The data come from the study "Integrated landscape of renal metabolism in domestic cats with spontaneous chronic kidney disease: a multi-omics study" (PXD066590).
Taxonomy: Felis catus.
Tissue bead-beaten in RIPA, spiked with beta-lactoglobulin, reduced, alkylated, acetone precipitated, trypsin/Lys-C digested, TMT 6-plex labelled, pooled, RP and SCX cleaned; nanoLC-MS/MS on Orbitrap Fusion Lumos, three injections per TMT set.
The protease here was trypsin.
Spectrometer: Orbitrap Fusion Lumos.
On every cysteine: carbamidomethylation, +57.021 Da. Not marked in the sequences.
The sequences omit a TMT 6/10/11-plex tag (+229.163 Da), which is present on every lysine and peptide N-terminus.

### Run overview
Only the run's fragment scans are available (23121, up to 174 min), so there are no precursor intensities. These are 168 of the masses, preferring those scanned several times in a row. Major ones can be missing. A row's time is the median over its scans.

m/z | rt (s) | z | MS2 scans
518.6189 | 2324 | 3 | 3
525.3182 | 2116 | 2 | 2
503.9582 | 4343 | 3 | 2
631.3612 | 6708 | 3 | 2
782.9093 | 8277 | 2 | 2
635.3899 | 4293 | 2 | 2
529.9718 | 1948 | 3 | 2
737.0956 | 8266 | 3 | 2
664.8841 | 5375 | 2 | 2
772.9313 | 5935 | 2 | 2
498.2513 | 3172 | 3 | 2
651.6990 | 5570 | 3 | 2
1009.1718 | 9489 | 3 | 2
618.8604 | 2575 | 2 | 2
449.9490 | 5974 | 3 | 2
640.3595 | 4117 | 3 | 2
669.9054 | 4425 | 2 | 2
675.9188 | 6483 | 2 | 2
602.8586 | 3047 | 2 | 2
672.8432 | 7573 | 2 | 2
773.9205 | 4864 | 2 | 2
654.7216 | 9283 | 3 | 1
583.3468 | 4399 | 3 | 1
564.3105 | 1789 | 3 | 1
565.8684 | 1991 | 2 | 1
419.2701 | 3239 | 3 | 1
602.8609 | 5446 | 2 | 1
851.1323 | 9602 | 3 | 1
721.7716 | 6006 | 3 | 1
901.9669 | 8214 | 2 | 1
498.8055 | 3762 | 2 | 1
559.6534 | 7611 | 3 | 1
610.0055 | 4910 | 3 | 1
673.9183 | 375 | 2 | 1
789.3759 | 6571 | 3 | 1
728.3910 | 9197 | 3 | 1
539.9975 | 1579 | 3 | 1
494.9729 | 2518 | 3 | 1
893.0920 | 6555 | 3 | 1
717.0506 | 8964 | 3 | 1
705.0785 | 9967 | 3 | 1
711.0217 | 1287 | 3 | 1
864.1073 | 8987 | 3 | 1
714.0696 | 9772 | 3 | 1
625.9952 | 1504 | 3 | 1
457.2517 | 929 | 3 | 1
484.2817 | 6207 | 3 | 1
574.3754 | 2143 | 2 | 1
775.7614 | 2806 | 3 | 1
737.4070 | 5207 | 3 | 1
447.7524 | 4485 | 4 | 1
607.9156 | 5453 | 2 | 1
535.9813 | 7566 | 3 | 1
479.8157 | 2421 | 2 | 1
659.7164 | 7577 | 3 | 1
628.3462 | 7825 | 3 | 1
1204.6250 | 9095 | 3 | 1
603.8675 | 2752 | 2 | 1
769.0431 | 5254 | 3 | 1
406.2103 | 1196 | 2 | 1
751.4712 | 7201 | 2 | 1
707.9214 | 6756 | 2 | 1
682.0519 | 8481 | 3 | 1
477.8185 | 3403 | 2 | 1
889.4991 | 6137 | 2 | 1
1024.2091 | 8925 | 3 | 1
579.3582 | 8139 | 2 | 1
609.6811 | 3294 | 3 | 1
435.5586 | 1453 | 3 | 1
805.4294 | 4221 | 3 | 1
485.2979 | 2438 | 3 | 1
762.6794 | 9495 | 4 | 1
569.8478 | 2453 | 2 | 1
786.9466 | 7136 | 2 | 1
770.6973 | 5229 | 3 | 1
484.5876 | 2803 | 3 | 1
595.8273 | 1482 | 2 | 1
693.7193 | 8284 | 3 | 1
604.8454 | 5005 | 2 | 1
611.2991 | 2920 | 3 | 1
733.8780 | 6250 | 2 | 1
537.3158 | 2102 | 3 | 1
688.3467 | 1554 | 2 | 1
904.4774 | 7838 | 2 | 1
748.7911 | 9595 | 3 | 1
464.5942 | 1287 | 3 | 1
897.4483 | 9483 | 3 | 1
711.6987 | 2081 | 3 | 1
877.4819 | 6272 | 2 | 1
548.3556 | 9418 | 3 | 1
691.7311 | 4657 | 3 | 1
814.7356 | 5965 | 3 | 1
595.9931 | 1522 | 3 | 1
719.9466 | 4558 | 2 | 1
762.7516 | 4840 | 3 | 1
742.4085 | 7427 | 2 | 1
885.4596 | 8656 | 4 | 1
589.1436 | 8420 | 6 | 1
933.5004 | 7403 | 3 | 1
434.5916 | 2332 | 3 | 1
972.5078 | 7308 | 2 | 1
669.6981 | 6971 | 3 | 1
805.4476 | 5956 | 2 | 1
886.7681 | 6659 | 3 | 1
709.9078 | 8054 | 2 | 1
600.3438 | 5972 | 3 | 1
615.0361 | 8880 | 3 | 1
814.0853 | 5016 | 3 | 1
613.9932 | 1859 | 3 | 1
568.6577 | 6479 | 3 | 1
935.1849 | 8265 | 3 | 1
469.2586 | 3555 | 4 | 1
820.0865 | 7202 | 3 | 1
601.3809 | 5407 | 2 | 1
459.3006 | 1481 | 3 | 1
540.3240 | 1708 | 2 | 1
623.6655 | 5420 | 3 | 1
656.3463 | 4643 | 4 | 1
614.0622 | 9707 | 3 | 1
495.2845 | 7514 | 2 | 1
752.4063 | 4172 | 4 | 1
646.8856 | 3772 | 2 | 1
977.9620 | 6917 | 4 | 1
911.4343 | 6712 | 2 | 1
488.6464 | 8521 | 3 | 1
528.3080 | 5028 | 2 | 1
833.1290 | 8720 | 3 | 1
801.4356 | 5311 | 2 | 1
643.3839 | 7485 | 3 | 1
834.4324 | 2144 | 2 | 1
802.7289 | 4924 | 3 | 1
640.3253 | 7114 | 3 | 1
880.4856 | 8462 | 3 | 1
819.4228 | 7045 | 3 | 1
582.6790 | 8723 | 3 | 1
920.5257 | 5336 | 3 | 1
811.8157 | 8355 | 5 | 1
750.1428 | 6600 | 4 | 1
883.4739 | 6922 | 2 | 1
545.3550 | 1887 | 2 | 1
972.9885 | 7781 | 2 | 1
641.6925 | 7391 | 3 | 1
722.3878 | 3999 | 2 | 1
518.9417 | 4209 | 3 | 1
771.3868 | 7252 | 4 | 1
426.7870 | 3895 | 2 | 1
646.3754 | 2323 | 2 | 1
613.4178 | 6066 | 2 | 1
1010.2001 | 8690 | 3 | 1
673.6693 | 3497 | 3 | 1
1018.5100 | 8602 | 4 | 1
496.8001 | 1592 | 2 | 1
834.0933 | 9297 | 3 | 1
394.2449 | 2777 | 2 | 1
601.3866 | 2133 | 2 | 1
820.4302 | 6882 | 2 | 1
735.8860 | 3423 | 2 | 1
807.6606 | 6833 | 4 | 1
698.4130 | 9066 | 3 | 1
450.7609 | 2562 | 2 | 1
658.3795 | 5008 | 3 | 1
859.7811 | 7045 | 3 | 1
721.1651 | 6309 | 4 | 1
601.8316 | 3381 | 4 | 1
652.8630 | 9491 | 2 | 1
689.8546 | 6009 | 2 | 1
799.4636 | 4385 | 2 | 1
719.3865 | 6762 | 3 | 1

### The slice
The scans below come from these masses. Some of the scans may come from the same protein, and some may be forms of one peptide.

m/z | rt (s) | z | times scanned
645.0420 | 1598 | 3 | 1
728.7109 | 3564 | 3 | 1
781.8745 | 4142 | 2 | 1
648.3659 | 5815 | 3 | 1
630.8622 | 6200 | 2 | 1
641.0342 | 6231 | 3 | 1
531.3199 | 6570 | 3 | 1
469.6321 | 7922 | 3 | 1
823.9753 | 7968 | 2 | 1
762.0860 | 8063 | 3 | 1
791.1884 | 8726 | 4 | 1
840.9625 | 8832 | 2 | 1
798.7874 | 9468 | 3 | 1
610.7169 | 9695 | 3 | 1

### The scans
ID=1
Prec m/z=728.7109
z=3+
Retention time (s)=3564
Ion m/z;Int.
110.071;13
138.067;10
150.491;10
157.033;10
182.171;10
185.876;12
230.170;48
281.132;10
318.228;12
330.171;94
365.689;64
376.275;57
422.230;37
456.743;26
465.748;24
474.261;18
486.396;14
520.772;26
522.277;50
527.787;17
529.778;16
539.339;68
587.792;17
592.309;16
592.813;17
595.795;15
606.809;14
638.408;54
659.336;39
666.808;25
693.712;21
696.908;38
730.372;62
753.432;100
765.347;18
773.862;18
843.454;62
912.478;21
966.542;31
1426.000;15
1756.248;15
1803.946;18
Ions assigned:
376.275: y1 +K
539.339: y2 +Y
638.408: y3 +V
753.432: y4 +D
966.542: y6 +NV
522.277: b2 +YE
659.336: b3 +H
330.171: b3^2+
730.372: b4 +A
365.689: b4^2+
843.454: b5 +L
422.230: b5^2+
465.748: b6^2+ +S
529.778: b7^2+ +Q
666.808: b9^2+ +CN
773.862: b11^2+ +VD
912.478: b6-H2O
456.743: b6-H2O^2+
520.772: b7-H2O^2+
765.347: b11-NH3^2+
110.071: H immonium
230.170: tag ion
Best candidate: YEHALSQCNVDVYK
Chance of being right: 0.99
Not ruled out: none
From: Dynactin subunit 1 (DCTN1, A0ABI7Y8T0)

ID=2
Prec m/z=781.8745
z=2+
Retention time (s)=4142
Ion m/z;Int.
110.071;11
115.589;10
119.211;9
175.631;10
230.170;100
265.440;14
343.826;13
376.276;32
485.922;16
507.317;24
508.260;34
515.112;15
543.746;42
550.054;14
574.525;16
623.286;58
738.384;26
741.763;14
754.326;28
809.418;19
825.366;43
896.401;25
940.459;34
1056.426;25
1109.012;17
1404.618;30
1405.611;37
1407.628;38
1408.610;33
Ions assigned:
376.276: y1 +K
507.317: y2 +M
738.384: y4 +AC
809.418: y5 +A
940.459: y6 +M
508.260: b2 +YD
623.286: b3 +D
754.326: b4 +M
825.366: b5 +A
896.401: b6 +A
1056.426: b7 +C
230.170: tag ion
Best candidate: YDDMAACMK
Chance of being right: 0.99
Not ruled out: none
From: 14-3-3 domain-containing protein (YWHAZ, A0ABI7YZZ8)

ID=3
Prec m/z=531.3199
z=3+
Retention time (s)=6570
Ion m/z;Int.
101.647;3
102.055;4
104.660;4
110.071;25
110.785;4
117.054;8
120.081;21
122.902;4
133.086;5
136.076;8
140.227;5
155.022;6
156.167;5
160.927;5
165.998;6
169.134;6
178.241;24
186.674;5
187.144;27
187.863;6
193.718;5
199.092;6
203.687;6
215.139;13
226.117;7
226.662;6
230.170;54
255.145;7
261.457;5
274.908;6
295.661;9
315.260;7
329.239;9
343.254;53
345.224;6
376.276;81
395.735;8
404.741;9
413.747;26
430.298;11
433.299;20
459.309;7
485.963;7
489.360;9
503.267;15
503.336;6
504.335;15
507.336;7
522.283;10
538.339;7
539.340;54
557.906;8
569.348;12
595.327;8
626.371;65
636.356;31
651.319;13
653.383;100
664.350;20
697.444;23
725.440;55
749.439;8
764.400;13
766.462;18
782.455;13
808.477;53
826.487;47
Ions assigned:
376.276: y1 +K
539.340: y2 +Y
653.383: y3 +N
766.462: y4 +I
343.254: b1 +L
569.348: b3 +PE
626.371: b4 +G
725.440: b5 +V
826.487: b6 +T
636.356: y3-NH3
749.439: y4-NH3
808.477: b6-H2O
315.260: a1
697.444: a5
187.144: int. TI-CO
215.139: int. TI
102.055: E immonium
136.076: Y immonium
230.170: tag ion
Best candidate: LPEGVTINYK
Chance of being right: 0.99
Not ruled out: none
From: a variant or close relative of Integrin beta-1 (ITGB1, P53713)

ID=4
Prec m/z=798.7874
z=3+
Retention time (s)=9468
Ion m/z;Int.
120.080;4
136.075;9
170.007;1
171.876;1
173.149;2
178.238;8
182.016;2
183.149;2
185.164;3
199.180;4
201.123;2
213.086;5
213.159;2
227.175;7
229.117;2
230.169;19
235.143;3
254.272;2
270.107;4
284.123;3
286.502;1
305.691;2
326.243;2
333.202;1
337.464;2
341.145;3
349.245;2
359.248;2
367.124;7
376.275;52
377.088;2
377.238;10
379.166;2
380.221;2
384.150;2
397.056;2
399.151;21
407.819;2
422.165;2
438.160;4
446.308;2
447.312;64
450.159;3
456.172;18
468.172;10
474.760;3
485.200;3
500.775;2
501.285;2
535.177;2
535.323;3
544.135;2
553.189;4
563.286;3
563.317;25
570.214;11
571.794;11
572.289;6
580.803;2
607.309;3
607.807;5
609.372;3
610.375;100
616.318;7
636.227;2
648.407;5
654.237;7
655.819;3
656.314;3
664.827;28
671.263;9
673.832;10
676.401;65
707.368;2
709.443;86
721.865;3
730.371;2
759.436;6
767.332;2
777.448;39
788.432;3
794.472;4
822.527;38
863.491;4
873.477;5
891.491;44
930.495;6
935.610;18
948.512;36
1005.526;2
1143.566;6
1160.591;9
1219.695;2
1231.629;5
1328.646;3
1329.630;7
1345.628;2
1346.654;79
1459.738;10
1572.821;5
Ions assigned:
376.275: y1 +K
447.312: y2 +A
610.375: y3 +Y
305.691: y3^2+
709.443: y4 +V
822.527: y5 +L
935.610: y6 +L
377.238: b1 +F
563.317: b2 +W
676.401: b3 +I
777.448: b4 +T
891.491: b5 +N
948.512: b6 +G
1160.591: b8 +PD
1231.629: b9 +A
1346.654: b10 +D
1459.738: b11 +I
1572.821: b12 +L
359.248: y1-NH3
609.372: y9-NH3^2+
759.436: b4-H2O
873.477: b5-H2O
930.495: b6-H2O
1143.566: b8-NH3
1328.646: b10-H2O
1329.630: b10-NH3
349.245: a1
535.323: a2
648.407: a3
863.491: a5
185.164: int. LV-CO
199.180: int. IL-CO
201.123: int. DI-CO
213.086: int. PD
213.159: int. LV
227.175: int. IL
229.117: int. DI
270.107: int. GPD
284.123: int. PDA
326.243: int. LLV
341.145: int. GPDA
384.150: int. NGPD
399.151: int. PDAD
120.080: F immonium
136.075: Y immonium
230.169: tag ion
Best candidate: FWITNGPDADILLVYAK
Chance of being right: 0.99
Not ruled out: none
From: Isovaleryl-CoA dehydrogenase, mitochondrial (IVD, A0ABI7Y7Z3)

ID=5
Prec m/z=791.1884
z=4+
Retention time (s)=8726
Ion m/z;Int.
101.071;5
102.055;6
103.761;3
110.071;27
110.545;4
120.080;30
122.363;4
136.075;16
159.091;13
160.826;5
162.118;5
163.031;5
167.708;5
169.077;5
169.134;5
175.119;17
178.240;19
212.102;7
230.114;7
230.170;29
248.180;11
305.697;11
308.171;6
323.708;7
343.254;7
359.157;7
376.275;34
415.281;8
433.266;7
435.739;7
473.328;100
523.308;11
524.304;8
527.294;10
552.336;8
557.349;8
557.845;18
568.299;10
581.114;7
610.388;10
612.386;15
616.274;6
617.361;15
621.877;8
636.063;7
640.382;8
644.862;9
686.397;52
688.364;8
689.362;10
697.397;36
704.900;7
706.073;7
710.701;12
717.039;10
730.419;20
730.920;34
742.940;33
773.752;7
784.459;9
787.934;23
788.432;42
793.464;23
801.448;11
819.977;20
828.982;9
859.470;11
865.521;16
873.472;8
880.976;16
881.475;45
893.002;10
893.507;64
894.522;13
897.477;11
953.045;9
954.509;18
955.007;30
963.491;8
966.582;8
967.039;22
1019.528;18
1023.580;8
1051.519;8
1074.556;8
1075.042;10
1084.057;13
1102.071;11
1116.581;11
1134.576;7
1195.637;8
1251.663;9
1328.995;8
Ions assigned:
376.275: y1 +K
473.328: y2 +P
610.388: y3 +H
305.697: y3^2+
1116.581: y7
415.281: b3^2+ +KIE
557.845: b6^2+ +IGD
621.877: b8^2+ +GA
686.397: b9^2+ +E
742.940: b10^2+ +L
793.464: b11^2+ +T
828.982: b12^2+ +A
893.507: b13^2+ +E
967.039: b14^2+ +F
1023.580: b15^2+ +L
784.459: b11-H2O^2+
819.977: b12-H2O^2+
102.055: E immonium
110.071: H immonium
120.080: F immonium
136.075: Y immonium
230.170: tag ion
Best candidate: KIEIGDGAELTAEFLYDEVHPK
Chance of being right: 0.99
Not ruled out: none
From: Twinfilin, actin-binding protein, homolog 2 (Drosophila) (TWF2, A0ABI8A494)

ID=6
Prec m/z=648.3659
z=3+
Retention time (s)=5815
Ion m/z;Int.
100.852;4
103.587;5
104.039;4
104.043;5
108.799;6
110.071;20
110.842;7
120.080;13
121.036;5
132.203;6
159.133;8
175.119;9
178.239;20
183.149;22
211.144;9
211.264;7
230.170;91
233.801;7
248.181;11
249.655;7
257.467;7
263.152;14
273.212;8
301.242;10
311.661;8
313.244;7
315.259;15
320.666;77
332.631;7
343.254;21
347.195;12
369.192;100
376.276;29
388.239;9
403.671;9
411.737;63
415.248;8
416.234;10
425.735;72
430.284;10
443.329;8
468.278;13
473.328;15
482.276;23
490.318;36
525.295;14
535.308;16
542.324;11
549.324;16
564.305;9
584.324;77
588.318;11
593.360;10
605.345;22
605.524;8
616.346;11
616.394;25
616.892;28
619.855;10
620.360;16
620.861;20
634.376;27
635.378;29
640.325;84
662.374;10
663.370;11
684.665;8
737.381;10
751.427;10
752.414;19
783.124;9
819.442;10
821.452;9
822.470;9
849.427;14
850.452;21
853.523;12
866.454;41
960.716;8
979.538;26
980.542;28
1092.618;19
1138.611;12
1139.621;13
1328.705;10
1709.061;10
Ions assigned:
490.318: y2 +KN
605.345: y3 +D
752.414: y4 +F
866.454: y5 +N
979.538: y6 +L
1092.618: y7 +I
388.239: b2 +TG
525.295: b3 +H
263.152: b3^2+
640.325: b4 +D
320.666: b4^2+
737.381: b5 +P
369.192: b5^2+
425.735: b6^2+ +I
482.276: b7^2+ +I
588.318: y3-NH3
849.427: y5-NH3
311.661: b4-H2O^2+
183.149: int. PI-CO
211.144: int. PI
620.360: int. FDK
110.071: H immonium
120.080: F immonium
230.170: tag ion
980.542: y6 isotope
Best candidate: TGHDPIILNFDKN via the M+1 peak
Chance of being right: 0.99
Not ruled out: none
From: PrdX deacylase domain-containing protein 1 (LOC101093429, A0ABI7VQW6)

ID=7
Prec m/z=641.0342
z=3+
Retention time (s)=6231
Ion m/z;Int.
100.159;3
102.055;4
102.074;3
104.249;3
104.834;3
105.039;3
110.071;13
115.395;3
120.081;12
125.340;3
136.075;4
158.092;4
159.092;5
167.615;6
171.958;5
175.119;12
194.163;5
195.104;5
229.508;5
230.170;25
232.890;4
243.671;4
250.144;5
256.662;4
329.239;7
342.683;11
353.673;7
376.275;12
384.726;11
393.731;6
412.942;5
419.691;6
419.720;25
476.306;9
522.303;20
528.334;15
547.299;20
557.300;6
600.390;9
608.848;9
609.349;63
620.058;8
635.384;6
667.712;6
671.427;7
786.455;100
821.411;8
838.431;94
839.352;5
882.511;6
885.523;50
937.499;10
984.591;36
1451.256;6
Ions assigned:
175.119: y1 +R
547.299: y5
342.683: y6^2+ +H
838.431: y8 +PG
419.720: y8^2+
937.499: y9 +V
329.239: b1 +V
600.390: b4 +LGT
671.427: b5 +A
786.455: b6 +D
885.523: b7 +V
984.591: b8 +V
158.092: y1-NH3
821.411: y8-NH3
110.071: H immonium
120.081: F immonium
230.170: tag ion
Best candidate: VLGTADVVVPGHGAPFR
Chance of being right: 0.99
Not ruled out: none
From: Metallo-beta-lactamase domain-containing protein 1 (MBLAC1, A0ABI7W6U2)

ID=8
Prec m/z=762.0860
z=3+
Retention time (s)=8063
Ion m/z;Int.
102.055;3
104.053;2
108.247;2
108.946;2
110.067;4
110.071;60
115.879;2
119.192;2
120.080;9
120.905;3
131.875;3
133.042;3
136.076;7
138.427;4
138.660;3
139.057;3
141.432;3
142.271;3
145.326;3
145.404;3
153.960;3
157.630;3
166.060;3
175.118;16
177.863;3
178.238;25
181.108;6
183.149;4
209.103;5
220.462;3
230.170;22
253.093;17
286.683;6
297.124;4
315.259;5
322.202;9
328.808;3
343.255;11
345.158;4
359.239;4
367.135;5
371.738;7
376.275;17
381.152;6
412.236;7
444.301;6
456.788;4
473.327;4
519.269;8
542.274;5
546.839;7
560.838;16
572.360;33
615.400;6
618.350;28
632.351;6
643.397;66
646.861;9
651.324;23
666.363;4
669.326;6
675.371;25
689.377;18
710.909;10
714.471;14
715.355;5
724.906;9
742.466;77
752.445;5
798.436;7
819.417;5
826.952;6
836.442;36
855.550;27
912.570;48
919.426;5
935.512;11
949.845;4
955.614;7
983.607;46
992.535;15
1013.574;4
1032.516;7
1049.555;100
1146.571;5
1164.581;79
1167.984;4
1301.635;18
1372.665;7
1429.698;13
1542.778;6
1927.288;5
Ions assigned:
175.118: y1 +R
359.239: y3 +AL
519.269: y4 +C
632.351: y5 +L
689.377: y6 +G
836.442: y7 +F
935.512: y8 +V
992.535: y9 +G
1049.555: y10 +G
1164.581: y11 +D
1301.635: y12 +H
651.324: y12^2+
1372.665: y13 +A
1429.698: y14 +G
715.355: y14^2+
1542.778: y15 +L
343.255: b1 +I
444.301: b2 +T
572.360: b3 +Q
643.397: b4 +A
742.466: b5 +V
855.550: b6 +L
912.570: b7 +G
983.607: b8 +A
560.838: b9^2+ +H
618.350: b10^2+ +D
646.861: b11^2+ +G
675.371: b12^2+ +G
724.906: b13^2+ +V
798.436: b14^2+ +F
826.952: b15^2+ +G
819.417: y7-NH3
1146.571: y11-H2O
666.363: b12-H2O^2+
315.259: a1
615.400: a4
714.471: a5
955.614: a8
181.108: int. AH-CO
209.103: int. AH
253.093: int. HD
345.158: int. LCA
367.135: int. HDGG
381.152: int. GAHD
110.071: H immonium
120.080: F immonium
133.042: C(cam) immonium
230.170: tag ion
Best candidate: ITQAVLGAHDGGVFGLCALR
Chance of being right: 0.99
Not ruled out: none
From: EMAP like 2 (EML2, A0ABI8AKQ9)

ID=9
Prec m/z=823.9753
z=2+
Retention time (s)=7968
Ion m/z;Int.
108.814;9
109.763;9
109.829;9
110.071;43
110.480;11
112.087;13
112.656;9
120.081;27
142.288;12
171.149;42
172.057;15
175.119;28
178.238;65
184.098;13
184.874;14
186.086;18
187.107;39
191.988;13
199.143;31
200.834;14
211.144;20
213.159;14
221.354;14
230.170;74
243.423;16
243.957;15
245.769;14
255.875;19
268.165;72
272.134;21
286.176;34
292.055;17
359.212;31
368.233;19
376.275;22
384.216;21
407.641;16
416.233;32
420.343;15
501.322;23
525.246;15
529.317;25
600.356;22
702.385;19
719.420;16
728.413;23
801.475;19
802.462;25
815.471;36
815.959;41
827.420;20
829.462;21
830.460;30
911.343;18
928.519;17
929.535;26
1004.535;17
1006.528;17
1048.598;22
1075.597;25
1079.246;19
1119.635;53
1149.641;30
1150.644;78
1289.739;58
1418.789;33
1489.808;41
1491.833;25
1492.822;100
Ions assigned:
175.119: y1 +R
719.420: y6
359.212: b1 +E
416.233: b2 +G
529.317: b3 +I
600.356: b4 +A
728.413: b5 +Q
829.462: b6 +T
1075.597: b8 +VF
272.134: y2-NH3
702.385: y6-NH3
501.322: a3
112.087: R-NH3 immonium
120.081: F immonium
230.170: tag ion
Best candidate: EGIAQTVFLGLNR
Chance of being right: 0.99
Not ruled out: none
From: Glutathione synthetase (GSS, A0ABI8A8G0)

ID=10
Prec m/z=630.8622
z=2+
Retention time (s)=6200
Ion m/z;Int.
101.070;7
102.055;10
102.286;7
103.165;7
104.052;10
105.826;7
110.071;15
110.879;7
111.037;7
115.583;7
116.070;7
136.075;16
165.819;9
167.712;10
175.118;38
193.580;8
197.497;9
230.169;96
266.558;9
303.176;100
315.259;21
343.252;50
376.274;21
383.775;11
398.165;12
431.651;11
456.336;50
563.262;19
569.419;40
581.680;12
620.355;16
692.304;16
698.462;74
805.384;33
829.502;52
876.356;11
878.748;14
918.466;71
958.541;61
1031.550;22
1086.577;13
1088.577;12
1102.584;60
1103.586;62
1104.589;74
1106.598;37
Ions assigned:
175.118: y1 +R
303.176: y2 +Q
563.262: y4 +ME
692.304: y5 +E
805.384: y6 +I
918.466: y7 +L
343.252: b1 +L
456.336: b2 +L
569.419: b3 +I
698.462: b4 +E
829.502: b5 +M
958.541: b6 +E
315.259: a1
101.070: Q immonium
102.055: E immonium
104.052: M immonium
230.169: tag ion
Best candidate: LLIEMEQR
Chance of being right: 0.99
Not ruled out: none
From: Creatine kinase B-type (CKB, A0ABI7XBY7)

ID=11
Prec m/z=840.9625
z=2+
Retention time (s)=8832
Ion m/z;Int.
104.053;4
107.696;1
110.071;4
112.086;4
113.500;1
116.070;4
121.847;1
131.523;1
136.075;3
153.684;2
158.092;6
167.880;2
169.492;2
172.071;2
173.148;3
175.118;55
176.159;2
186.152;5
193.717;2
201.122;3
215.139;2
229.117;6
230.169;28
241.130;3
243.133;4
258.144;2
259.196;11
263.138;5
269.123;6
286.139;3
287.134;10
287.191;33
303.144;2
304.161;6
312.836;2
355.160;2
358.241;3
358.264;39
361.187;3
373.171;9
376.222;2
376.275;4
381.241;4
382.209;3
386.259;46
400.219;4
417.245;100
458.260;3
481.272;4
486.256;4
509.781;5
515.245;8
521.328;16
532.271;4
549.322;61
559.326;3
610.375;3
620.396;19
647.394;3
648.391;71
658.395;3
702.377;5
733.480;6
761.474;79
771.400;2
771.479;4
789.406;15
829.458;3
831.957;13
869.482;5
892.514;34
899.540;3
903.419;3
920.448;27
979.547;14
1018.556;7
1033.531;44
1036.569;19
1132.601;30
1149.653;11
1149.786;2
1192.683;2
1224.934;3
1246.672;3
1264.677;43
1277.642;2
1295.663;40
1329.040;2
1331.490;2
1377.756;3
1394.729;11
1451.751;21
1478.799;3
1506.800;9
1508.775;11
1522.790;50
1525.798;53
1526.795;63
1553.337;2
Ions assigned:
175.118: y1 +R
304.161: y2 +E
417.245: y3 +L
532.271: y4 +D
702.377: y6 +GL
789.406: y7 +S
920.448: y8 +M
1033.531: y9 +L
1132.601: y10 +V
1295.663: y11 +Y
1394.729: y12 +V
287.191: b1 +G
386.259: b2 +V
549.322: b3 +Y
648.391: b4 +V
761.474: b5 +L
892.514: b6 +M
979.547: b7 +S
1036.569: b8 +G
1149.653: b9 +L
1264.677: b10 +D
1377.756: b11 +L
1506.800: b12 +E
158.092: y1-NH3
287.134: y2-NH3
400.219: y3-NH3
515.245: y4-NH3
771.400: y7-H2O
903.419: y8-NH3
1277.642: y11-H2O
1018.556: b8-H2O
1246.672: b10-H2O
259.196: a1
358.264: a2
521.328: a3
620.396: a4
733.480: a5
1478.799: a12
831.957: p-H2O^2+
201.122: int. LD-CO
215.139: int. LE-CO
229.117: int. LD
243.133: int. LE
258.144: int. SGL
263.138: int. VY
286.139: int. GLD
373.171: int. SGLD
376.222: int. YVL
104.053: M immonium
112.086: R-NH3 immonium
136.075: Y immonium
230.169: tag ion
Best candidate: GVYVLMSGLDLER
Chance of being right: 0.99
Not ruled out: none
From: Isovaleryl-CoA dehydrogenase, mitochondrial (IVD, A0ABI7Y7Z3)

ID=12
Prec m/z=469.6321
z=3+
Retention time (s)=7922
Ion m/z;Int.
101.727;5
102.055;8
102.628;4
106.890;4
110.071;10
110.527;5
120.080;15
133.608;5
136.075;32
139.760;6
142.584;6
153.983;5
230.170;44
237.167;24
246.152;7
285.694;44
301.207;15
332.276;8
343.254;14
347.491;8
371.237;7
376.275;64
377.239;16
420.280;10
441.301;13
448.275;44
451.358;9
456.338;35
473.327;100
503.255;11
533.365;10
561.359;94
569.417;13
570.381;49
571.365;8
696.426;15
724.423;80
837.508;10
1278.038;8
Ions assigned:
376.275: y1 +K
473.327: y2 +P
237.167: y2^2+
570.381: y3 +P
285.694: y3^2+
377.239: b1 +F
448.275: b2 +A
561.359: b3 +I
724.423: b4 +Y
837.508: b5 +L
420.280: a2
533.365: a3
696.426: a4
120.080: F immonium
136.075: Y immonium
230.170: tag ion
Best candidate: FAIYLPPK
Chance of being right: 0.99
Not ruled out: none
From: S-formylglutathione hydrolase (ESD, A0ABI7ZFB1)

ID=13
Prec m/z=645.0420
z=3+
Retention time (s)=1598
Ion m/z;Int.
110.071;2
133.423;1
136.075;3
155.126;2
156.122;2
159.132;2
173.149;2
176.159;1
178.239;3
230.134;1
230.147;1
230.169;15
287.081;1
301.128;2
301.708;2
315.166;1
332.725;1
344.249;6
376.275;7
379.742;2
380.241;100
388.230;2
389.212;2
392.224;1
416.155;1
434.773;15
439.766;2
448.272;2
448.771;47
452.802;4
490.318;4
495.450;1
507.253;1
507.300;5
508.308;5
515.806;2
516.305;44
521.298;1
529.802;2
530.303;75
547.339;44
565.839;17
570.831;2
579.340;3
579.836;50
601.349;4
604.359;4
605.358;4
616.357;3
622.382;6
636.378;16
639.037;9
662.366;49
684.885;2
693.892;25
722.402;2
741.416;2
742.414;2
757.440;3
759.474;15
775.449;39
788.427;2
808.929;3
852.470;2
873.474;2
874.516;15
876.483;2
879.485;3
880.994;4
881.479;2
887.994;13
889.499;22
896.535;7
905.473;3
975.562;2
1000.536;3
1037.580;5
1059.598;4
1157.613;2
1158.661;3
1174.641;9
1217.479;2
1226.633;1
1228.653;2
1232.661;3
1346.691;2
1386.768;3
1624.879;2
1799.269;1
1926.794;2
Ions assigned:
376.275: y1 +K
490.318: y2 +N
547.339: y3 +G
662.366: y4 +N(deam)
775.449: y5 +L
388.230: y5^2+
874.516: y6 +V
1037.580: y7 +Y
1174.641: y8 +H
1346.691: y10 +GD
759.474: b3 +KGD
380.241: b3^2+
896.535: b4 +H
448.771: b4^2+
1059.598: b5 +Y
530.303: b5^2+
1158.661: b6 +V
579.836: b6^2+
636.378: b7^2+ +L
1386.768: b8 +N(deam)
693.892: b8^2+
722.402: b9^2+ +G
1157.613: y8-NH3
439.766: b4-H2O^2+
521.298: b5-H2O^2+
570.831: b6-H2O^2+
684.885: b8-H2O^2+
639.037: p-H2O^3+
301.128: int. HY
416.155: int. DHY
110.071: H immonium
136.075: Y immonium
230.169: tag ion
Best candidate: KGDHYVLN(deam)GNK
Chance of being right: 0.99
Not ruled out: none
From: Isovaleryl-CoA dehydrogenase, mitochondrial (IVD, A0ABI7Y7Z3)

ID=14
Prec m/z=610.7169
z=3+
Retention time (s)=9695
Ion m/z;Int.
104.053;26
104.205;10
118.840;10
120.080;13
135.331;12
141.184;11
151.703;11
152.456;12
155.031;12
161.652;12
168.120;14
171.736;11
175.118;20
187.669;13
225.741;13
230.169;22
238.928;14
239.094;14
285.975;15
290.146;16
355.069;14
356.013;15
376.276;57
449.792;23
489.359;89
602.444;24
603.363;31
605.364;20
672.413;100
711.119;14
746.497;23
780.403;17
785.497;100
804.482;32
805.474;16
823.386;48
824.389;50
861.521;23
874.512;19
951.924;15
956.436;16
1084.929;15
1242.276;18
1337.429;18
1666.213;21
Ions assigned:
376.276: y1 +K
489.359: y2 +L
602.444: y3 +I
746.497: y5 +GS
861.521: y6 +D
672.413: b4
785.497: b5 +I
230.169: tag ion
Best candidate: TLLDILADGSILK
Chance of being right: 0.99
Not ruled out: none
From: 3'-5' exonuclease domain-containing protein (EXD2, A0ABI8AFJ6)

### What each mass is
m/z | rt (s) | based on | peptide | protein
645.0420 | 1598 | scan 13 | KGDHYVLN(deam)GNK | IVD
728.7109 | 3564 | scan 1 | YEHALSQCNVDVYK | DCTN1
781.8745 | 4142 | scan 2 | YDDMAACMK | YWHAZ
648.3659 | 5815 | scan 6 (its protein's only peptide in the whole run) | TGHDPIILNFDKN via the M+1 peak | PrdX deacylase domain-containing protein 1 (A0ABI7VQW6) (rests on one peptide)
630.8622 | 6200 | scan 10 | LLIEMEQR | CKB
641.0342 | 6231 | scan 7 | VLGTADVVVPGHGAPFR | MBLAC1
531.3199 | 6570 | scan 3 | LPEGVTINYK | a variant or close relative of ITGB1
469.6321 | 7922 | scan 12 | FAIYLPPK | ESD
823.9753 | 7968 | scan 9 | EGIAQTVFLGLNR | GSS
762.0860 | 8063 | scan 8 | ITQAVLGAHDGGVFGLCALR | EML2
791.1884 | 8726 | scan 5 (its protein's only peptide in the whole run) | KIEIGDGAELTAEFLYDEVHPK | TWF2 (rests on one peptide)
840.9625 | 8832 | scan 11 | GVYVLMSGLDLER | IVD
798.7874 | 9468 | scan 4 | FWITNGPDADILLVYAK | IVD
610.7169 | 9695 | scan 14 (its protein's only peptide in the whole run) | TLLDILADGSILK | EXD2 (rests on one peptide)

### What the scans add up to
- Scans 4, 11 and 13: 3 peptides of Isovaleryl-CoA dehydrogenase, mitochondrial (IVD, A0ABI7Y7Z3). These scans cover residues 189-216 and 278-290 of its 429 residues.